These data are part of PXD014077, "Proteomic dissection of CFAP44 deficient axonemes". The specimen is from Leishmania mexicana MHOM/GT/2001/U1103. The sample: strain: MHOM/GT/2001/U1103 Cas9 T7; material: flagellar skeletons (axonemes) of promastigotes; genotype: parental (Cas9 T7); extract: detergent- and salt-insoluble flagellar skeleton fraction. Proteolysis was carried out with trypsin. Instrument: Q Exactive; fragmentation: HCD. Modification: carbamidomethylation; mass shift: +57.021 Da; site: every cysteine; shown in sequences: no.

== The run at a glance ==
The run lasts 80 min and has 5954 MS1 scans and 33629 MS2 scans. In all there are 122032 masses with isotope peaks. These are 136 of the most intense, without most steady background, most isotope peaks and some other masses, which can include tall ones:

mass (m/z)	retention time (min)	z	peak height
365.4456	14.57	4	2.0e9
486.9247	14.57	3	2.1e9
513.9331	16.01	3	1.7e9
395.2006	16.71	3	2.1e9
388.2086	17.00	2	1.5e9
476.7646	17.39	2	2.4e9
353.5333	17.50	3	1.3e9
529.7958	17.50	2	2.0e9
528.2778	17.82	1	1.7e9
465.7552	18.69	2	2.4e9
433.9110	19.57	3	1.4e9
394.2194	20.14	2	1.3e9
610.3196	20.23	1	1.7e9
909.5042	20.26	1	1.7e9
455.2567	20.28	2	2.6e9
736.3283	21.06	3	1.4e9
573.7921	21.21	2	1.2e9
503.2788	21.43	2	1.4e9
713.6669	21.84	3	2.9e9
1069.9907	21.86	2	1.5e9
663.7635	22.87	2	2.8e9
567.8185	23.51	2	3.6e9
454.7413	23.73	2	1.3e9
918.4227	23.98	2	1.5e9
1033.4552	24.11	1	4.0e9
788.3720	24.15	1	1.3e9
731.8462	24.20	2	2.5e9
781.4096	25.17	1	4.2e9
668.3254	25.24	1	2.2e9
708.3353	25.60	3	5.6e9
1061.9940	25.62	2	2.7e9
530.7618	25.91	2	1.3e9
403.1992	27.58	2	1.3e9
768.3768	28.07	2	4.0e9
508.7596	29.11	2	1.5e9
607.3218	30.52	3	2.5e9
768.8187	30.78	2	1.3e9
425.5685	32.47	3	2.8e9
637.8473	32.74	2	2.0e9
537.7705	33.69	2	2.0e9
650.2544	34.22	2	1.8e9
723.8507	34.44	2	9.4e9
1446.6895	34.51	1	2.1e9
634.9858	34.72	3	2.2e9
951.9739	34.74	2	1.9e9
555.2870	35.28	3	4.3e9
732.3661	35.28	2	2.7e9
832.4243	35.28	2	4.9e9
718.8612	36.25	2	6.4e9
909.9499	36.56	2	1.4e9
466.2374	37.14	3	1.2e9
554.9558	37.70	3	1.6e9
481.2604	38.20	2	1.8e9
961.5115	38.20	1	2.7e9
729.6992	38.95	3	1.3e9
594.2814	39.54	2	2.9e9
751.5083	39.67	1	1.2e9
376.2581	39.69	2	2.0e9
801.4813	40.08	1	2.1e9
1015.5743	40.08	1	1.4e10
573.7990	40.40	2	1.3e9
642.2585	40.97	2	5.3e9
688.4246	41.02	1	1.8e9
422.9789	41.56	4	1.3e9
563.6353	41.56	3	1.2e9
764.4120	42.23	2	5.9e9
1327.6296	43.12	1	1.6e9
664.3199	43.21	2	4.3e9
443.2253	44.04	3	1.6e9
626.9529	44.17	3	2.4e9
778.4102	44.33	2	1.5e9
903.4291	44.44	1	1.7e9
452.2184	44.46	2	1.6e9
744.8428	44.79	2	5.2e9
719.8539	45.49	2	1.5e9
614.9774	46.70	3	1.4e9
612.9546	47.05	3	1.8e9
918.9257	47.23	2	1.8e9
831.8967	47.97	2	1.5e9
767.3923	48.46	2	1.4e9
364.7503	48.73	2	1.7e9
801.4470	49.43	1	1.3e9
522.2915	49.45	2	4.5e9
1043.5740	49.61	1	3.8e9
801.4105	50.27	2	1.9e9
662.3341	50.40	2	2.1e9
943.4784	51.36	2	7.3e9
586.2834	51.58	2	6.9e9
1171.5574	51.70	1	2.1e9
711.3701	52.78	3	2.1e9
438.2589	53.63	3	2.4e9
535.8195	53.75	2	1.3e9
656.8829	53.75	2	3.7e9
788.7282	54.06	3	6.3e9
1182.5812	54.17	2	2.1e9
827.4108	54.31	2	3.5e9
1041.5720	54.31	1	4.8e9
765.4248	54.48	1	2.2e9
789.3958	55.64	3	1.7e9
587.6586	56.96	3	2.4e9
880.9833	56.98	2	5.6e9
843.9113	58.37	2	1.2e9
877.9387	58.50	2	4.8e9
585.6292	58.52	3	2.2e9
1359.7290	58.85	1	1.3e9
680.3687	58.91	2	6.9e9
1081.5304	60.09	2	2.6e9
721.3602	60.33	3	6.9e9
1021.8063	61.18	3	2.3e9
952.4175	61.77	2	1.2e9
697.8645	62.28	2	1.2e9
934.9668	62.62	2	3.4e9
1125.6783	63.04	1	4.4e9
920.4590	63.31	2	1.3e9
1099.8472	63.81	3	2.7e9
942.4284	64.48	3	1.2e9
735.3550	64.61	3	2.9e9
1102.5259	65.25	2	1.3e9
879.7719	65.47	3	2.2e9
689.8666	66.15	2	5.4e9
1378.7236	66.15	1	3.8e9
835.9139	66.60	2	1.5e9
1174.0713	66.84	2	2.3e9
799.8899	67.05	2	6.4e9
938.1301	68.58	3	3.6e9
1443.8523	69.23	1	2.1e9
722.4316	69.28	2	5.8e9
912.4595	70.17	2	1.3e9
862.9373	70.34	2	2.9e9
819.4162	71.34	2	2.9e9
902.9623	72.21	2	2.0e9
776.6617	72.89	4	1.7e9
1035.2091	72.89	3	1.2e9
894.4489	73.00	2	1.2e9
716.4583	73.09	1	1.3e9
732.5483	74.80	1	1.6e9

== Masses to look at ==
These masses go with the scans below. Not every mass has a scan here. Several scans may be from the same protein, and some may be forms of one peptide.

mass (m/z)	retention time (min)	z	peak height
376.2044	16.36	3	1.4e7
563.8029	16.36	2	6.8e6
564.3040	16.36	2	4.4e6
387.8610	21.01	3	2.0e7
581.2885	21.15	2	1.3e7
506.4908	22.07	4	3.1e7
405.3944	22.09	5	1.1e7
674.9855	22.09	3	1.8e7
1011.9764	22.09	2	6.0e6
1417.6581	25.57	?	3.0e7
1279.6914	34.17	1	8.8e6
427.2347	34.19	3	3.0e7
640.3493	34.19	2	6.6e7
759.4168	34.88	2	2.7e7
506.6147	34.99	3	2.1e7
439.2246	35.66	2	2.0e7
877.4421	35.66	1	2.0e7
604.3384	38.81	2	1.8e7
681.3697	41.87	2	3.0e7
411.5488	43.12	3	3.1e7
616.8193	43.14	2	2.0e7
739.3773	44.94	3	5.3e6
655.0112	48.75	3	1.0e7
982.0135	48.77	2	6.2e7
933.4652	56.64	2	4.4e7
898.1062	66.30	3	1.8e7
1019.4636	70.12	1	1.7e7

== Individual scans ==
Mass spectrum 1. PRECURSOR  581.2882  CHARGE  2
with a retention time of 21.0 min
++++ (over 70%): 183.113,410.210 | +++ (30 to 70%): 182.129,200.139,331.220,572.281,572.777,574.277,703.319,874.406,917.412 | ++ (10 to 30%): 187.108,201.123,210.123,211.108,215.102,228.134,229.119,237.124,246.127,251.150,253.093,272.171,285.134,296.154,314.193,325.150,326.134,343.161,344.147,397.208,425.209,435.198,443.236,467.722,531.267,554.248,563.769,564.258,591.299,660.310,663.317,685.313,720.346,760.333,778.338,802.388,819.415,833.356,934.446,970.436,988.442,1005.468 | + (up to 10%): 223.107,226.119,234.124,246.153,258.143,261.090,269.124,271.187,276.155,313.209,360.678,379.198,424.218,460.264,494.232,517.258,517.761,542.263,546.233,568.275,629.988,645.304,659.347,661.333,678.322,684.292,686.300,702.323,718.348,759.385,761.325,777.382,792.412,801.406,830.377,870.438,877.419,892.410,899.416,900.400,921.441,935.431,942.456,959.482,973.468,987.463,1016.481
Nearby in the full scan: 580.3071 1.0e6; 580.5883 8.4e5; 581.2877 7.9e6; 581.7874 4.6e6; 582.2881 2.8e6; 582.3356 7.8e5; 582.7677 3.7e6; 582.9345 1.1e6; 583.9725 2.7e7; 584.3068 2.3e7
ID: QVDVEMERR
Assignment confidence: very strong
Not ruled out: n/a
Source protein: Uncharacterized protein (LMXM_33_3710, E9B5G2)
Peaks accounted for: int VD-CO at 187.108 | a2 at 200.139 | int VE-CO at 201.123 | b2-H2O at 210.123 | b2-NH3 at 211.108 | int VD at 215.102 | b2 at 228.134 | int VE at 229.119 | int EM at 261.090 | y4++ at 296.154 | y2-H2O at 313.209 | y2-NH3 at 314.193 | b3-H2O at 325.150 | b3-NH3 at 326.134 | y2 at 331.220 | b3 at 343.161 | int DVE at 344.147 | y5++ at 360.678 | y6++ at 410.210 | b4-H2O at 424.218 | b4-NH3 at 425.209 | y3-NH3 at 443.236 | y3 at 460.264 | y7++ at 467.722 | b8++ at 494.232 | y8++ at 517.258 | y8++ isotope at 517.761 | int EMER at 546.233 | b5-NH3 at 554.248 | prec-H2O++ at 572.281 | prec-NH3++ at 572.777 | y4-NH3 at 574.277 | y4 at 591.299 | b6-H2O at 684.292 | b6 at 702.323 | y5-NH3 at 703.319 | y5 at 720.346 | y6-H2O at 801.406 | y6-NH3 at 802.388 | y6 at 819.415 | y7-NH3 at 917.412 | y7 at 934.446 | b8-NH3 at 970.436 | b8 at 987.463 | y8-NH3 at 1016.481

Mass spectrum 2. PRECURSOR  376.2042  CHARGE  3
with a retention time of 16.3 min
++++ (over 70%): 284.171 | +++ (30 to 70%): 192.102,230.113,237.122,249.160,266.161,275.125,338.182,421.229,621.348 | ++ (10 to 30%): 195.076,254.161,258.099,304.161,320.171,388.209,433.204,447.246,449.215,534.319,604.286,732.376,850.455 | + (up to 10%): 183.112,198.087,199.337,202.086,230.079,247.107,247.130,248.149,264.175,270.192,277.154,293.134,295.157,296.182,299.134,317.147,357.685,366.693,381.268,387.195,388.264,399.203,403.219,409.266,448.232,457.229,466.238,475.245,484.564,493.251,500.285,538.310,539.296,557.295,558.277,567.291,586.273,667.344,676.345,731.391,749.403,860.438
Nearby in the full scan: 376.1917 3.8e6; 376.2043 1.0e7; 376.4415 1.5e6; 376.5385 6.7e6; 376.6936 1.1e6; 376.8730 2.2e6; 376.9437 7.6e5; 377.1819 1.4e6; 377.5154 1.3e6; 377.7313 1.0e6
ID: LYTQSLHHK
Assignment confidence: very strong
Not ruled out: n/a
Source protein: Uncharacterized protein (LMXM_33_3710, E9B5G2)
Peaks accounted for: a2 at 249.160 | y2-H2O at 266.161 | b2 at 277.154 | y2 at 284.171 | int TQS-H2O at 299.134 | int TQS at 317.147 | int SLH-H2O at 320.171 | int SLH at 338.182 | y6-NH3++ at 366.693 | int LHH at 388.209 | y3-H2O at 403.219 | y3 at 421.229 | int QSLH at 466.238 | y4 at 534.319 | y5 at 621.348 | y6-H2O at 731.391 | y6-NH3 at 732.376 | y6 at 749.403 | y7 at 850.455

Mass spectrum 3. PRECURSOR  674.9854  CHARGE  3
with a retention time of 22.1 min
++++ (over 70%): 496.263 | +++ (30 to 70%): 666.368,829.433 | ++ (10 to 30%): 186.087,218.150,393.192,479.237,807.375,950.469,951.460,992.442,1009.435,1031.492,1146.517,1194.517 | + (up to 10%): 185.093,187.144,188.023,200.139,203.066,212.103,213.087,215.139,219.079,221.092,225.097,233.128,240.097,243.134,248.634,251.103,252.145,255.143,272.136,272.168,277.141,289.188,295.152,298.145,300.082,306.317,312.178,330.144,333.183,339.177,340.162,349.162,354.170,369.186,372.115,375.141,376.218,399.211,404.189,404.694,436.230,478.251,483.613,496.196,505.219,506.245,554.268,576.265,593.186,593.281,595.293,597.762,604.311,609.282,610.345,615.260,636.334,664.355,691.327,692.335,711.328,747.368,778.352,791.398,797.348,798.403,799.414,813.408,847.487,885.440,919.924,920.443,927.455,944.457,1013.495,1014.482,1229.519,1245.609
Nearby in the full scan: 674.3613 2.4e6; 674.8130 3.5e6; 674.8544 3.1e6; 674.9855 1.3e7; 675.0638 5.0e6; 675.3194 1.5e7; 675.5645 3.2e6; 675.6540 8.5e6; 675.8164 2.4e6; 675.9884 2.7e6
ID: ANPDRHSVDSDYGLPSHR
Assignment confidence: very strong
Not ruled out: n/a
Source protein: Antigen LACK (LMXM_28_2740, E8NHN2)
Peaks accounted for: int PS at 185.093 | b2 at 186.087 | int DS at 203.066 | int NP at 212.103 | int PD at 213.087 | int YG at 221.092 | int HS at 225.097 | y4++ at 248.634 | a3 at 255.143 | int DR at 272.136 | y2-NH3 at 295.152 | y2 at 312.178 | int PDR at 369.186 | y3 at 399.211 | y4-H2O at 478.251 | y4-NH3 at 479.237 | y4 at 496.263 | int PDRH at 506.245 | b5 at 554.268 | int PDRHS at 593.281 | b11++ at 597.762 | y6 at 666.368 | b6 at 691.327 | b7 at 778.352 | y7 at 829.433 | y8 at 944.457 | b9 at 992.442 | y9 at 1031.492 | y10 at 1146.517 | b11 at 1194.517

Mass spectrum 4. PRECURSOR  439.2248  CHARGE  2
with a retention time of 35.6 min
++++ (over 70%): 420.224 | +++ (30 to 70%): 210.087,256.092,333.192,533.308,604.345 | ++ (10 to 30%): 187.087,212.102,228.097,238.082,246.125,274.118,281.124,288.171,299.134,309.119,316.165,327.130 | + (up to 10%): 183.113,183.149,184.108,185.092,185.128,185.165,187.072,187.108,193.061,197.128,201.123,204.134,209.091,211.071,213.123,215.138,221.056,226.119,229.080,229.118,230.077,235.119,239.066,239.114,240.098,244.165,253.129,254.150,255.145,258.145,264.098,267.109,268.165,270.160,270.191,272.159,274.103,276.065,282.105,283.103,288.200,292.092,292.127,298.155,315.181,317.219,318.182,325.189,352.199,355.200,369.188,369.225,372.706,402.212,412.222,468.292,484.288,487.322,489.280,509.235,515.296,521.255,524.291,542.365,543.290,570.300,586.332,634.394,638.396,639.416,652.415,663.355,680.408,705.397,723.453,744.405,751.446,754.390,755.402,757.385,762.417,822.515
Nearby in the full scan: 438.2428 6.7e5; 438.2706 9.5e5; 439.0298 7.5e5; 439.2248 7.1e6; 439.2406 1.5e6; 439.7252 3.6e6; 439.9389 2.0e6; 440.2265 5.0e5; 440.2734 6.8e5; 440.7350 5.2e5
ID: DGTAISWK
Assignment confidence: very strong
Not ruled out: n/a
Source protein: Antigen LACK (LMXM_28_2740, E8NHN2)
Peaks accounted for: int IS-H2O at 183.113 | int AI at 185.128 | int IS at 201.123 | int SW-CO at 246.125 | int AIS-H2O at 254.150 | b3-H2O at 256.092 | int AIS at 272.159 | b3 at 274.103 | int SW at 274.118 | y2-H2O at 315.181 | y2-NH3 at 316.165 | b4-H2O at 327.130 | y2 at 333.192 | y7-H2O++ at 372.706 | y3-H2O at 402.212 | y3 at 420.224 | y4-H2O at 515.296 | y4 at 533.308 | y5-H2O at 586.332 | y5 at 604.345 | y6 at 705.397 | y7-H2O at 744.405 | y7 at 762.417

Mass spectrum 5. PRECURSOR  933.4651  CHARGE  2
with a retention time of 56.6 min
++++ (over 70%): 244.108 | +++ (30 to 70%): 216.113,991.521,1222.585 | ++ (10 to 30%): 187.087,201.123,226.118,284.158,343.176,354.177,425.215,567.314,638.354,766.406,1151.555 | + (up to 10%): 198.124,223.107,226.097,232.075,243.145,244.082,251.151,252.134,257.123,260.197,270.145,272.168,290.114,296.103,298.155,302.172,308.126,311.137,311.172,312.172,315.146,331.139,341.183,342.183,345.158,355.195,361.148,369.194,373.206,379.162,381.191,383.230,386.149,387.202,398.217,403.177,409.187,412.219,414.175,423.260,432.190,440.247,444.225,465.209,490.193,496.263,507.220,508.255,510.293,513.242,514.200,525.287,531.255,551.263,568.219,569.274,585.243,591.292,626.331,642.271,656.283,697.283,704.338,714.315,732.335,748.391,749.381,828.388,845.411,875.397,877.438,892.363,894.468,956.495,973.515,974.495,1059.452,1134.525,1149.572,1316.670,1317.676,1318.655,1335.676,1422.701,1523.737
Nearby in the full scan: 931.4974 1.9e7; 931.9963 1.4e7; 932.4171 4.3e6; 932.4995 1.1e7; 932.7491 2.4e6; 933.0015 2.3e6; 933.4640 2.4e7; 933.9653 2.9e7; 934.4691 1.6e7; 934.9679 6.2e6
ID: GWVTSLACPQQAGSYIK
Assignment confidence: very strong
Not ruled out: n/a
Source protein: Antigen LACK (LMXM_28_2740, E8NHN2)
Peaks accounted for: int PQ-CO at 198.124 | int VT at 201.123 | a2 at 216.113 | b2-H2O at 226.097 | int PQ at 226.118 | int AC at 232.075 | b2 at 244.108 | int QQ at 257.123 | y2 at 260.197 | int TSL-H2O at 284.158 | int GSY-H2O at 290.114 | int TSL at 302.172 | int GSY at 308.126 | b3 at 343.176 | int LAC at 345.158 | int PQQ at 354.177 | int WVT-H2O at 369.194 | int TSLA at 373.206 | int AGSY at 379.162 | int CPQ at 386.149 | int WVT at 387.202 | y3 at 423.260 | int PQQA at 425.215 | int SLAC at 432.190 | b4 at 444.225 | y9++ at 496.263 | y4 at 510.293 | b5-H2O at 513.242 | b5 at 531.255 | y5 at 567.314 | b6-H2O at 626.331 | y6 at 638.354 | y7-H2O at 748.391 | y7-NH3 at 749.381 | y7 at 766.406 | b8 at 875.397 | y8-NH3 at 877.438 | y8 at 894.468 | y9-H2O at 973.515 | y9-NH3 at 974.495 | y9 at 991.521 | y10-NH3 at 1134.525 | y10 at 1151.555 | y11 at 1222.585 | y12-H2O at 1317.676 | y12-NH3 at 1318.655 | y12 at 1335.676 | y13 at 1422.701 | y14 at 1523.737

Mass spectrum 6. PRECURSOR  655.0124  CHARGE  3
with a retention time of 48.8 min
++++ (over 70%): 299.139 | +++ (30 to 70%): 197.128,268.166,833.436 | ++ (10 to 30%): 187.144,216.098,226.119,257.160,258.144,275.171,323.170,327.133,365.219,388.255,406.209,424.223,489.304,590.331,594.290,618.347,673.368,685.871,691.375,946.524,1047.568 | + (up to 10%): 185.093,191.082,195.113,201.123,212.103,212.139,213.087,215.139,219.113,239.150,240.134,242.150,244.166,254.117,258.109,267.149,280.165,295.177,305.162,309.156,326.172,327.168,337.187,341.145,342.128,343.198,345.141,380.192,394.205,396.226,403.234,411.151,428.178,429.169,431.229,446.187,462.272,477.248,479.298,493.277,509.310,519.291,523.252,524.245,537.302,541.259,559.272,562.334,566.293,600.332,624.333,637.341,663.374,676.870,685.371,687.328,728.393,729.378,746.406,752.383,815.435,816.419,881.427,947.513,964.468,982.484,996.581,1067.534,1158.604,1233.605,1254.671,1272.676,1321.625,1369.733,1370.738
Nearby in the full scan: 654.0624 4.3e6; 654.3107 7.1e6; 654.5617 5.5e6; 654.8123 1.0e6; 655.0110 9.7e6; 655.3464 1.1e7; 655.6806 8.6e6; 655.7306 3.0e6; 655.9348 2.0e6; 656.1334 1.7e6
ID: YYPVAPPQTISQETLQK
Assignment confidence: very strong
Not ruled out: n/a
Source protein: Uncharacterized protein (LMXM_33_3710, E9B5G2)
Peaks accounted for: y2-H2O at 257.160 | y2-NH3 at 258.144 | int PVA at 268.166 | y2 at 275.171 | a2 at 299.139 | int PQT-H2O at 309.156 | int PPQ at 323.170 | b2 at 327.133 | int PQT at 327.168 | int QTI at 343.198 | int SQE at 345.141 | int PVAP at 365.219 | y3 at 388.255 | int APPQ at 394.205 | int YPVA at 431.229 | int SQET at 446.187 | int PVAPP at 462.272 | y4 at 489.304 | b4 at 523.252 | int PPQTI at 537.302 | int PVAPPQ at 590.331 | b5 at 594.290 | y5-H2O at 600.332 | y5 at 618.347 | int PPQTIS at 624.333 | y12++ at 685.371 | y12++ isotope at 685.871 | y6-H2O at 728.393 | y6-NH3 at 729.378 | y6 at 746.406 | y7-H2O at 815.435 | y7-NH3 at 816.419 | y7 at 833.436 | y8 at 946.524 | y9 at 1047.568 | y10-NH3 at 1158.604 | y11-H2O at 1254.671 | y11 at 1272.676 | y12 at 1369.733 | y12 isotope at 1370.738

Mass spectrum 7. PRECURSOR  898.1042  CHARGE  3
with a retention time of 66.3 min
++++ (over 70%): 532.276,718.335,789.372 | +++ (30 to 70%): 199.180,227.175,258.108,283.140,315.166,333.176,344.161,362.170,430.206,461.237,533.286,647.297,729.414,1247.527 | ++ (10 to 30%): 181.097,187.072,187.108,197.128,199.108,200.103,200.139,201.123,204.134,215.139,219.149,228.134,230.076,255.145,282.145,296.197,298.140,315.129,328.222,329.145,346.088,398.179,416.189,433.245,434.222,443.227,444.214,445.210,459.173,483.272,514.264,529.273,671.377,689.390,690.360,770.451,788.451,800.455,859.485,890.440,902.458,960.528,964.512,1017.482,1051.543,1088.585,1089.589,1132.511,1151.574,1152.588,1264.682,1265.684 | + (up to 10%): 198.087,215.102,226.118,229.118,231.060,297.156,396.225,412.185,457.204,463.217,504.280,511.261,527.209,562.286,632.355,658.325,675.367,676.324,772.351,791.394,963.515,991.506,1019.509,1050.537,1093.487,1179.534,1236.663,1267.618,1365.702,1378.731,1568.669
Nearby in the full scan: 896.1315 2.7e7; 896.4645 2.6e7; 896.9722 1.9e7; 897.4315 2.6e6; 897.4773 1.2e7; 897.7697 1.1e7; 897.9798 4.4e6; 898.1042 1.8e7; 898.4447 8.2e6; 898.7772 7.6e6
ID: unidentified

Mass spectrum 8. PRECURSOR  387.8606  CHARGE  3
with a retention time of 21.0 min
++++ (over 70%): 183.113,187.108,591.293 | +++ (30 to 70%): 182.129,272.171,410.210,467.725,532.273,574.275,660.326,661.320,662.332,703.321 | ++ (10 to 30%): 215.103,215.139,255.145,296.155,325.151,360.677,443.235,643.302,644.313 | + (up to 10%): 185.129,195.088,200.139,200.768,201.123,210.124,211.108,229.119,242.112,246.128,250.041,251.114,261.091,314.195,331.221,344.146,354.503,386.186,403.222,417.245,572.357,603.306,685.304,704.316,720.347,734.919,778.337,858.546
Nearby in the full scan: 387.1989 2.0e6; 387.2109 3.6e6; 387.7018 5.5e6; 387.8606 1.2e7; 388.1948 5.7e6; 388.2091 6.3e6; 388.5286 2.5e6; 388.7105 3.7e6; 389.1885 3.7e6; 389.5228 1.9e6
Same neutral mass as scan 1, at another charge and at about the same time. Shared peaks include that scan's y2, y4++, y5, y5++, y6++ and y7++.
ID: QVDVEMERR
Assignment confidence: very strong
Not ruled out: n/a
Source protein: Uncharacterized protein (LMXM_33_3710, E9B5G2)
Peaks accounted for: a2 at 200.139 | b2-H2O at 210.124 | b2-NH3 at 211.108 | y4++ at 296.155 | y2-NH3 at 314.195 | b3-H2O at 325.151 | y2 at 331.221 | int DVE at 344.146 | y5++ at 360.677 | y6++ at 410.210 | y3-NH3 at 443.235 | y7++ at 467.725 | y4-NH3 at 574.275 | y5-NH3 at 703.321 | y5 at 720.347

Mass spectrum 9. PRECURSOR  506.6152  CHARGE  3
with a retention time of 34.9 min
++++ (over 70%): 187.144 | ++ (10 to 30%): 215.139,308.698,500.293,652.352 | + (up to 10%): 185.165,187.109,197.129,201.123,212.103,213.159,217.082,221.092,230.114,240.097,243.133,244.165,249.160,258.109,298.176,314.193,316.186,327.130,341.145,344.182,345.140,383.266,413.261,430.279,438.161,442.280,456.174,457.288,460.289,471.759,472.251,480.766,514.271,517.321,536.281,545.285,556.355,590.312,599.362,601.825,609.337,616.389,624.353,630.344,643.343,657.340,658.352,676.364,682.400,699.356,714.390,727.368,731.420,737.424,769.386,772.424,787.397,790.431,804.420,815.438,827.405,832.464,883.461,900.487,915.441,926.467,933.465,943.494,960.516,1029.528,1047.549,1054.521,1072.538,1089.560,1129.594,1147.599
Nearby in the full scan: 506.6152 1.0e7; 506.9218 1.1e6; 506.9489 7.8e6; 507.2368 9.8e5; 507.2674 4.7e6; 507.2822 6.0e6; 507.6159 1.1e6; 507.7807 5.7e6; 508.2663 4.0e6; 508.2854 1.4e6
ID: TLTLEQTDVSVRR
Assignment confidence: very strong
Not ruled out: n/a
Source protein: Uncharacterized protein (LMXM_33_3710, E9B5G2)
Peaks accounted for: int VS at 187.109 | a2 at 187.144 | b2-H2O at 197.129 | int QT-H2O at 212.103 | b2 at 215.139 | int TD at 217.082 | int QT at 230.114 | int EQ-H2O at 240.097 | int LE at 243.133 | int EQ at 258.109 | b3-H2O at 298.176 | y5++ at 308.698 | y2-NH3 at 314.193 | b3 at 316.186 | int QTD-H2O at 327.130 | int TLE at 344.182 | int QTD at 345.140 | y3-NH3 at 413.261 | int VSVR at 442.280 | y8-H2O++ at 471.759 | y8-NH3++ at 472.251 | y8++ at 480.766 | y4-NH3 at 500.293 | y4 at 517.321 | y9-H2O++ at 536.281 | y9++ at 545.285 | y5-NH3 at 599.362 | y10++ at 601.825 | y5 at 616.389 | y11-H2O++ at 643.343 | y11++ at 652.352 | y6-NH3 at 714.390 | y6 at 731.420 | y7-NH3 at 815.438 | y7 at 832.464 | y8-NH3 at 943.494 | y8 at 960.516 | y9-NH3 at 1072.538 | y9 at 1089.560

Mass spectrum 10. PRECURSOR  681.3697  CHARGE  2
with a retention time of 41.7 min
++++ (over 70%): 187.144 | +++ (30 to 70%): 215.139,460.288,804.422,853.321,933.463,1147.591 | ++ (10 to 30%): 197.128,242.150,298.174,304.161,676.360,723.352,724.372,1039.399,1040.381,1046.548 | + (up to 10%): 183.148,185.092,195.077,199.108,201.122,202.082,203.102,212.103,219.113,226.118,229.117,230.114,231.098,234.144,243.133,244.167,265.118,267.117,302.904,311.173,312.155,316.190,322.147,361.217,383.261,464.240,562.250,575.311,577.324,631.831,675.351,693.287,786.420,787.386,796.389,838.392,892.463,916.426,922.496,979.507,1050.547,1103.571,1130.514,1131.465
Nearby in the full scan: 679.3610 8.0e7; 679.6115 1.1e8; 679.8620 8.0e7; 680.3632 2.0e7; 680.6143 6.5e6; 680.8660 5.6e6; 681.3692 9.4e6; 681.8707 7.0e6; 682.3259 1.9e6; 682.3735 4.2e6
Compared with scan 9, the neutral mass is about 156.10 Da lighter. Recurring here: scan 9's b2 and b3. Moved by the same mass: that scan's y4 to 361.217 (y3 here), y5 to 460.288 (y4 here), y6 to 575.311 (y5 here), y7 to 676.360 (y6 here), y8 to 804.422 (y7 here).
ID: TLTLEQTDVSVR
Assignment confidence: very strong
Not ruled out: n/a
Source protein: Uncharacterized protein (LMXM_33_3710, E9B5G2)
Peaks accounted for: a2 at 187.144 | b2-H2O at 197.128 | int QT-H2O at 212.103 | b2 at 215.139 | int QT at 230.114 | int LE at 243.133 | b3-H2O at 298.174 | b3 at 316.190 | y3 at 361.217 | y4 at 460.288 | y5 at 575.311 | y6 at 676.360 | y7-H2O at 786.420 | y7-NH3 at 787.386 | y7 at 804.422 | y8-NH3 at 916.426 | y8 at 933.463 | y9 at 1046.548 | y10 at 1147.591

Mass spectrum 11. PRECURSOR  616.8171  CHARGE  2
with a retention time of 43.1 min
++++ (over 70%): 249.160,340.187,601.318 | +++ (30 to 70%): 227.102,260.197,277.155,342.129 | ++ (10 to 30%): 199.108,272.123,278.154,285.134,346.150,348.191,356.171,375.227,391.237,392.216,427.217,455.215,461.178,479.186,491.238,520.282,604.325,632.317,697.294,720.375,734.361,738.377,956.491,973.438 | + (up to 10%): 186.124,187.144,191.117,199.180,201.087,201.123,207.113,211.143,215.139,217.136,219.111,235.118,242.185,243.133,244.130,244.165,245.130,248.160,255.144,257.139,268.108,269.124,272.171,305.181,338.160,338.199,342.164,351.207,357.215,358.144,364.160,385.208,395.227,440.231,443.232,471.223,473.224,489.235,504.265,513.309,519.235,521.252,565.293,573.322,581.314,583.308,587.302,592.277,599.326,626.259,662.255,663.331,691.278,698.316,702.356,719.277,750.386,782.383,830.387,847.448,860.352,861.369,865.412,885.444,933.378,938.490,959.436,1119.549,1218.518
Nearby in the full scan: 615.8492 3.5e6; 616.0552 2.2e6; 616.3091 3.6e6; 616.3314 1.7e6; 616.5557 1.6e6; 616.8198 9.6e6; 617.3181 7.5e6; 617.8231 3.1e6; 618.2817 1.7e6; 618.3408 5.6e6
ID: LYAFHPEDLK
Assignment confidence: very strong
Not ruled out: n/a
Source protein: Uncharacterized protein (LMXM_33_3710, E9B5G2)
Peaks accounted for: y2-H2O at 242.185 | a2 at 249.160 | y2 at 260.197 | b2 at 277.155 | int PED at 342.129 | int HPE-H2O at 346.150 | b3 at 348.191 | int AFH at 356.171 | y3-H2O at 357.215 | int HPE at 364.160 | y3 at 375.227 | int PEDL at 455.215 | int HPED at 479.186 | y4 at 504.265 | int YAFH at 519.235 | y5-H2O at 583.308 | y5 at 601.318 | a5 at 604.325 | b5 at 632.317 | y6-H2O at 720.375 | y6 at 738.377 | y7 at 885.444 | y8 at 956.491 | b8 at 973.438 | y9 at 1119.549

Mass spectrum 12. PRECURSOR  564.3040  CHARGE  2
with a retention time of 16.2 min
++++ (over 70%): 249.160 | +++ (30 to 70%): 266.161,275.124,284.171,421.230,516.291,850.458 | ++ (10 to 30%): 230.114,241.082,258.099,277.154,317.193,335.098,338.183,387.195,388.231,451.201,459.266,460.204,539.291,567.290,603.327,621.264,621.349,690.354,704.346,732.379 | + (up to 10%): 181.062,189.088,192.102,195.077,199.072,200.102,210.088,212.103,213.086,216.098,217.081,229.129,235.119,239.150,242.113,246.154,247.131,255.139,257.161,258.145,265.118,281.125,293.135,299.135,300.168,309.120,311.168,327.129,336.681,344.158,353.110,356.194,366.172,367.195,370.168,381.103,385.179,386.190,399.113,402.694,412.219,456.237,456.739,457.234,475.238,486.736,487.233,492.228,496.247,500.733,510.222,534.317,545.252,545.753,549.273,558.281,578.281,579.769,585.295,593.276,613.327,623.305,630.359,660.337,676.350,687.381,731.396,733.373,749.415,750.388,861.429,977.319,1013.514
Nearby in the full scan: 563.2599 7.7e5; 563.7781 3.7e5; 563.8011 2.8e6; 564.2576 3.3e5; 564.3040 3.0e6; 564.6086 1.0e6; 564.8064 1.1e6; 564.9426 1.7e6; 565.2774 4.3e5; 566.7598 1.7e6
ID: LYTQSLHHK selected as M+1
Assignment confidence: very strong
Not ruled out: n/a
Source protein: Uncharacterized protein (LMXM_33_3710, E9B5G2)
Peaks accounted for: a2 at 249.160 | y2-H2O at 266.161 | b2 at 277.154 | y2 at 284.171 | int SLH at 338.183 | y3 at 421.230 | y4 at 534.317 | y5-H2O at 603.327 | y5 at 621.349 | y6-H2O at 731.396 | y6-NH3 at 732.379 | y6 at 749.415 | y7 at 850.458 | y8 at 1013.514

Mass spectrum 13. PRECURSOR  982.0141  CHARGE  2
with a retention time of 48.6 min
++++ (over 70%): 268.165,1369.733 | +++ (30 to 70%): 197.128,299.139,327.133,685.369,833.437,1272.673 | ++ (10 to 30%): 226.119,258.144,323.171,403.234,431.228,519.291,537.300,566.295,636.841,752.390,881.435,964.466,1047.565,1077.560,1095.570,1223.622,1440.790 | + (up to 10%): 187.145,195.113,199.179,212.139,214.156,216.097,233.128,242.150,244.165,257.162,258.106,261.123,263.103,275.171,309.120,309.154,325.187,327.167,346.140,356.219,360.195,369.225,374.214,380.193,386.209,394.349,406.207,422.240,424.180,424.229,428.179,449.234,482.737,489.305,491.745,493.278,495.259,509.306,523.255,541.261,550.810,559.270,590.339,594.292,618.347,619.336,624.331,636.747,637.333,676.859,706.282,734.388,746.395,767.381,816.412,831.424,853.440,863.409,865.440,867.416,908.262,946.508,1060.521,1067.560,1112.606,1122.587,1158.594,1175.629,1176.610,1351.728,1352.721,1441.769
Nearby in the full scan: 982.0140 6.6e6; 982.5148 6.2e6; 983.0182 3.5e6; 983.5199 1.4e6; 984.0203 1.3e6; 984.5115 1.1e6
The same neutral mass as scan 6, in a different charge state and at about the same time. The peaks in common include scan 6's y5, y6, y7, y8, y9, y11, y12 and y12++.
ID: YYPVAPPQTISQETLQK
Assignment confidence: very strong
Not ruled out: n/a
Source protein: Uncharacterized protein (LMXM_33_3710, E9B5G2)
Peaks accounted for: int PP at 195.113 | int PV at 197.128 | int LQ-CO at 214.156 | int SQ at 216.097 | int PQ at 226.119 | int YP-CO at 233.128 | int LQ at 242.150 | y2-H2O at 257.162 | int QE at 258.106 | y2-NH3 at 258.144 | int YP at 261.123 | int PVA at 268.165 | y2 at 275.171 | a2 at 299.139 | b2-H2O at 309.120 | int PQT-H2O at 309.154 | int PPQ at 323.171 | b2 at 327.133 | int PQT at 327.167 | b3 at 424.180 | int YPVA at 431.228 | y4 at 489.305 | a4 at 495.259 | b4 at 523.255 | int PPQTI at 537.300 | a5 at 566.295 | b5 at 594.292 | y5 at 618.347 | int PPQTIS at 624.331 | y11++ at 636.841 | y12-NH3++ at 676.859 | y12++ at 685.369 | y6 at 746.395 | y7-NH3 at 816.412 | y7 at 833.437 | y8 at 946.508 | y9 at 1047.565 | y10-NH3 at 1158.594 | y10 at 1175.629 | y11 at 1272.673 | y12-H2O at 1351.728 | y12-NH3 at 1352.721 | y12 at 1369.733

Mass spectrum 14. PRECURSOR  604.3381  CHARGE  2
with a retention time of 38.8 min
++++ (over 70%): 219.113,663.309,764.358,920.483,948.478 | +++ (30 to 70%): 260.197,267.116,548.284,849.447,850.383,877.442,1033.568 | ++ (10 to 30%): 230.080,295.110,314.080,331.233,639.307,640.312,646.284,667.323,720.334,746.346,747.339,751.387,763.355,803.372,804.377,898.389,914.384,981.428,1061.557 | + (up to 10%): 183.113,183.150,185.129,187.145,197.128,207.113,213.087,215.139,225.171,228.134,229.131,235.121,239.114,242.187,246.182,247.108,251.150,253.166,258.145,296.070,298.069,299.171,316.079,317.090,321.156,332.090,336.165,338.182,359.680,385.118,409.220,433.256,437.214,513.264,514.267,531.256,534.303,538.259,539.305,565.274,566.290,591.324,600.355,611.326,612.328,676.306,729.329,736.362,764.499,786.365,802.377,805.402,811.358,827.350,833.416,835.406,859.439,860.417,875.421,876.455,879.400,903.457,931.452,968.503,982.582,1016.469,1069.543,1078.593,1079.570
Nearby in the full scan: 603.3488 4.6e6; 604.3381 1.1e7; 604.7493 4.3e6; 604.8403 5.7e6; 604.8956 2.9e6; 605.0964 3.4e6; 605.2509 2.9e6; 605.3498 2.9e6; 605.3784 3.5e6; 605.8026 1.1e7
ID: RLYDDTLALK
Assignment confidence: very strong
Not ruled out: n/a
Source protein: Uncharacterized protein (LMXM_33_3710, E9B5G2)
Peaks accounted for: int LA at 185.129 | int TL-CO at 187.145 | int TL-H2O at 197.128 | int TL at 215.139 | y2-H2O at 242.187 | b2-NH3 at 253.166 | y2 at 260.197 | y3 at 331.233 | b3 at 433.256 | b4-NH3 at 531.256 | b4 at 548.284 | b5-NH3 at 646.284 | b5 at 663.309 | a6 at 736.362 | b6-H2O at 746.346 | b6 at 764.358 | a7 at 849.447 | b7-NH3 at 860.417 | b7 at 877.442 | a8 at 920.483 | b8-NH3 at 931.452 | b8 at 948.478 | a9 at 1033.568 | b9 at 1061.557

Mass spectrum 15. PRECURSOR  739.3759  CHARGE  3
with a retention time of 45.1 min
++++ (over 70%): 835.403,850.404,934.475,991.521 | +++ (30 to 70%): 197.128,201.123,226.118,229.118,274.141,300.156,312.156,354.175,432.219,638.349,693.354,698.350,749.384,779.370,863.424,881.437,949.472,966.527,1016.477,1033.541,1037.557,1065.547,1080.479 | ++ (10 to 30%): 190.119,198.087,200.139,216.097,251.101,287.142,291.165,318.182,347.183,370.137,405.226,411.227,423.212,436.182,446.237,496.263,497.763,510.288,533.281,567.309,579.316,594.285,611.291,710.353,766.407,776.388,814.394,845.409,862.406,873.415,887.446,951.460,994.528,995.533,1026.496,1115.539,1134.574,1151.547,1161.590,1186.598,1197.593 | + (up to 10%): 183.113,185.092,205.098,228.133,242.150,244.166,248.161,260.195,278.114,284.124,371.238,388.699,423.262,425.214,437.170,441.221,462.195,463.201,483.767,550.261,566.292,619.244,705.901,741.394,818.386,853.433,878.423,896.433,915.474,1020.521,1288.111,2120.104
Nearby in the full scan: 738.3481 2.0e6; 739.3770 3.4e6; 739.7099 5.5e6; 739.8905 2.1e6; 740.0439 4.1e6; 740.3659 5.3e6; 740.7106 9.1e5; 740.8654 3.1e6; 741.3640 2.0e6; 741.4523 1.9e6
Relative to scan 5, the neutral mass is about 350.19 Da heavier. Recurring here: that scan's y3, y4, y5, y6, y7, y9, y9++ and y10. Shifted by that mass: that scan's b2 to 594.285 (b5 here), b3 to 693.354 (b6 here), b5 to 881.437 (b8 here).
ID: GHRGWVTSLACPQQAGSYIK
Assignment confidence: very strong
Not ruled out: n/a
Source protein: Antigen LACK (LMXM_28_2740, E8NHN2)
Peaks accounted for: int AGS-H2O at 198.087 | int AGS at 216.097 | y2 at 260.195 | b6++ at 347.183 | int PQQ at 354.175 | b7-H2O++ at 388.699 | y3 at 423.262 | int PQQA at 425.214 | b8-H2O++ at 432.219 | b8++ at 441.221 | y9++ at 496.263 | b9++ at 497.763 | y4 at 510.288 | b10++ at 533.281 | a5 at 566.292 | y5 at 567.309 | b5 at 594.285 | y6 at 638.349 | b6 at 693.354 | y7-NH3 at 749.384 | y7 at 766.407 | b7-H2O at 776.388 | b16-NH3++ at 845.409 | b8-H2O at 863.424 | b8 at 881.437 | y16-NH3++ at 896.433 | a9 at 966.527 | y9 at 991.521 | b9 at 994.528 | b19-H2O++ at 1026.496 | a10 at 1037.557 | b10 at 1065.547 | y10 at 1151.547

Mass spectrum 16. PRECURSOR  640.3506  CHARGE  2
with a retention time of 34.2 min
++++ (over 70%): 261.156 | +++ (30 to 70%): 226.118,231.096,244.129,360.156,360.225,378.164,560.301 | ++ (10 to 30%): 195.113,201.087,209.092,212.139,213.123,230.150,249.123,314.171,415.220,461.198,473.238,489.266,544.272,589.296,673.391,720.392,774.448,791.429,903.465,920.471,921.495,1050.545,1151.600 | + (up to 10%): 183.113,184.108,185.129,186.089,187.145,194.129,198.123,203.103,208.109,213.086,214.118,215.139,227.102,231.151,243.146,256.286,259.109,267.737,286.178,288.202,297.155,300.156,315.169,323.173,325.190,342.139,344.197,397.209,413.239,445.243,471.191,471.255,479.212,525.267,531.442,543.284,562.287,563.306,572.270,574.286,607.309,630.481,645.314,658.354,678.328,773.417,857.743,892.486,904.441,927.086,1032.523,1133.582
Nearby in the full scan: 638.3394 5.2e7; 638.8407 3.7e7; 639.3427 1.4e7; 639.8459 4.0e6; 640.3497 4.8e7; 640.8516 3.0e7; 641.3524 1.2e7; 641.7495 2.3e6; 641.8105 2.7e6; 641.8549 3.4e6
ID: KTEFTIAEVNK
Assignment confidence: very strong
Not ruled out: n/a
Source protein: Uncharacterized protein (LMXM_33_3710, E9B5G2)
Peaks accounted for: int IA at 185.129 | int TI-CO at 187.145 | int AE at 201.087 | int TE-CO at 203.103 | b2-H2O at 212.139 | int TE-H2O at 213.086 | b2-NH3 at 213.123 | int VN at 214.118 | int TI at 215.139 | b2 at 230.150 | int TE at 231.096 | y2-H2O at 243.146 | y2-NH3 at 244.129 | int FT at 249.123 | y2 at 261.156 | int TIA at 286.178 | int AEV at 300.156 | int IAE at 314.171 | int TEF-H2O at 360.156 | y3 at 360.225 | int TEF at 378.164 | int IAEV at 413.239 | int TIAE at 415.220 | y4-H2O at 471.255 | int TEFT at 479.212 | y4 at 489.266 | y5 at 560.301 | b5-H2O at 589.296 | b5 at 607.309 | y6 at 673.391 | b6 at 720.392 | b7-H2O at 773.417 | b7 at 791.429 | b8 at 920.471 | y8 at 921.495 | y9 at 1050.545 | b10 at 1133.582 | y10 at 1151.600

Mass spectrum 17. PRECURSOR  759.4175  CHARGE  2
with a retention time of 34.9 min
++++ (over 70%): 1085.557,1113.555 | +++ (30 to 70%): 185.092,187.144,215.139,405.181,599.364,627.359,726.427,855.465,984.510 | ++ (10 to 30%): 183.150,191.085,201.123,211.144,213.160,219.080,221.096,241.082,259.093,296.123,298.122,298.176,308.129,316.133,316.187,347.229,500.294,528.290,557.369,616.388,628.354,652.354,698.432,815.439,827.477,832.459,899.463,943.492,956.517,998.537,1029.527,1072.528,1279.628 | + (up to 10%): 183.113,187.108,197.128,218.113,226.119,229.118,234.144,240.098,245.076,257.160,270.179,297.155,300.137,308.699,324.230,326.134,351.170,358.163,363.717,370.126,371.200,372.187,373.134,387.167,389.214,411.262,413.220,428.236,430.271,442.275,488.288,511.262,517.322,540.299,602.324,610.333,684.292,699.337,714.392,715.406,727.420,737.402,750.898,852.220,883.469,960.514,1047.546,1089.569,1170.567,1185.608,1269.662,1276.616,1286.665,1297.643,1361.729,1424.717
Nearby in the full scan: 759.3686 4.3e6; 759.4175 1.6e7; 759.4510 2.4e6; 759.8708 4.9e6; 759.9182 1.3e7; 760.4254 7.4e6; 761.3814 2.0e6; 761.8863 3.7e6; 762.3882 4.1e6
Same neutral mass as scan 9, in a different charge state and at about the same time. Shared peaks include scan 9's b2, b3, y4, y5, y7, y8, y9 and y11++.
ID: TLTLEQTDVSVRR
Assignment confidence: very strong
Not ruled out: n/a
Source protein: Uncharacterized protein (LMXM_33_3710, E9B5G2)
Peaks accounted for: a2 at 187.144 | b2-H2O at 197.128 | b2 at 215.139 | b3-H2O at 298.176 | b3 at 316.187 | b4-H2O at 411.262 | int VSVR at 442.275 | y4-NH3 at 500.294 | y4 at 517.322 | b5-H2O at 540.299 | y5-NH3 at 599.364 | y5 at 616.388 | y11++ at 652.354 | y6-NH3 at 714.392 | prec-NH3++ at 750.898 | y7-NH3 at 815.439 | y7 at 832.459 | y8-NH3 at 943.492 | y8 at 960.514 | y9-NH3 at 1072.528 | y9 at 1089.569 | y10-NH3 at 1185.608 | y11-NH3 at 1286.665
Looks chimeric with: SRAAAAVVEEEPSMA/2 at m/z 759.37, with y2 at 221.096 | y3 at 308.129 | y4 at 405.181 | b6 at 528.290 | b7 at 627.359 | b8 at 726.427 | b9 at 855.465 | b10 at 984.510 | b11 at 1113.555 | b13 at 1297.643

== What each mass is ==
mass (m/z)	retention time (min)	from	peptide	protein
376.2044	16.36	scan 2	LYTQSLHHK	Uncharacterized protein (E9B5G2)
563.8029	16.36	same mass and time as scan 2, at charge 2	LYTQSLHHK	Uncharacterized protein (E9B5G2)
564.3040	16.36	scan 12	LYTQSLHHK selected as M+1	Uncharacterized protein (E9B5G2)
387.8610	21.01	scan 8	QVDVEMERR	Uncharacterized protein (E9B5G2)
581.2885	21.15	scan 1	QVDVEMERR	Uncharacterized protein (E9B5G2)
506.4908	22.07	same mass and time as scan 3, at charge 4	ANPDRHSVDSDYGLPSHR	Antigen LACK (E8NHN2)
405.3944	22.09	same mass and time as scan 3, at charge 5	ANPDRHSVDSDYGLPSHR	Antigen LACK (E8NHN2)
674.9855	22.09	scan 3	ANPDRHSVDSDYGLPSHR	Antigen LACK (E8NHN2)
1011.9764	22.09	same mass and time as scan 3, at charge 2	ANPDRHSVDSDYGLPSHR	Antigen LACK (E8NHN2)
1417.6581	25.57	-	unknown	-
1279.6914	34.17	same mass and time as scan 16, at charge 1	KTEFTIAEVNK	Uncharacterized protein (E9B5G2)
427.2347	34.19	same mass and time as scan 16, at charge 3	KTEFTIAEVNK	Uncharacterized protein (E9B5G2)
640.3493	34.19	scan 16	KTEFTIAEVNK	Uncharacterized protein (E9B5G2)
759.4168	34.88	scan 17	TLTLEQTDVSVRR	Uncharacterized protein (E9B5G2)
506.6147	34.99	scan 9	TLTLEQTDVSVRR	Uncharacterized protein (E9B5G2)
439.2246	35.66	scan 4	DGTAISWK	Antigen LACK (E8NHN2)
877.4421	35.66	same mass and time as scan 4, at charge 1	DGTAISWK	Antigen LACK (E8NHN2)
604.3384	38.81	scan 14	RLYDDTLALK	Uncharacterized protein (E9B5G2)
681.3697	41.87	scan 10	TLTLEQTDVSVR	Uncharacterized protein (E9B5G2)
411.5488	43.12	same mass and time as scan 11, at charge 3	LYAFHPEDLK	Uncharacterized protein (E9B5G2)
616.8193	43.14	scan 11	LYAFHPEDLK	Uncharacterized protein (E9B5G2)
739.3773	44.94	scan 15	GHRGWVTSLACPQQAGSYIK	Antigen LACK (E8NHN2)
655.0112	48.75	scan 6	YYPVAPPQTISQETLQK	Uncharacterized protein (E9B5G2)
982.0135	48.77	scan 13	YYPVAPPQTISQETLQK	Uncharacterized protein (E9B5G2)
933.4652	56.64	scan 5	GWVTSLACPQQAGSYIK	Antigen LACK (E8NHN2)
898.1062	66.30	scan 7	unknown	-
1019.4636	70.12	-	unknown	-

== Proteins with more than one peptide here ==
- Scans 1, 2, 6, 8, 9, 10, 11, 12, 13, 14, 16 and 17: 8 peptides of Uncharacterized protein (LMXM_33_3710, E9B5G2). These scans cover residues 30-38, 49-65, 70-78, 108-129, 139-148 and 169-179 of its 183 residues.
- Scans 3, 4, 5 and 15: 4 peptides of Antigen LACK (LMXM_28_2740, E8NHN2). These scans cover residues 9-28 and 35-60 of its 312 residues.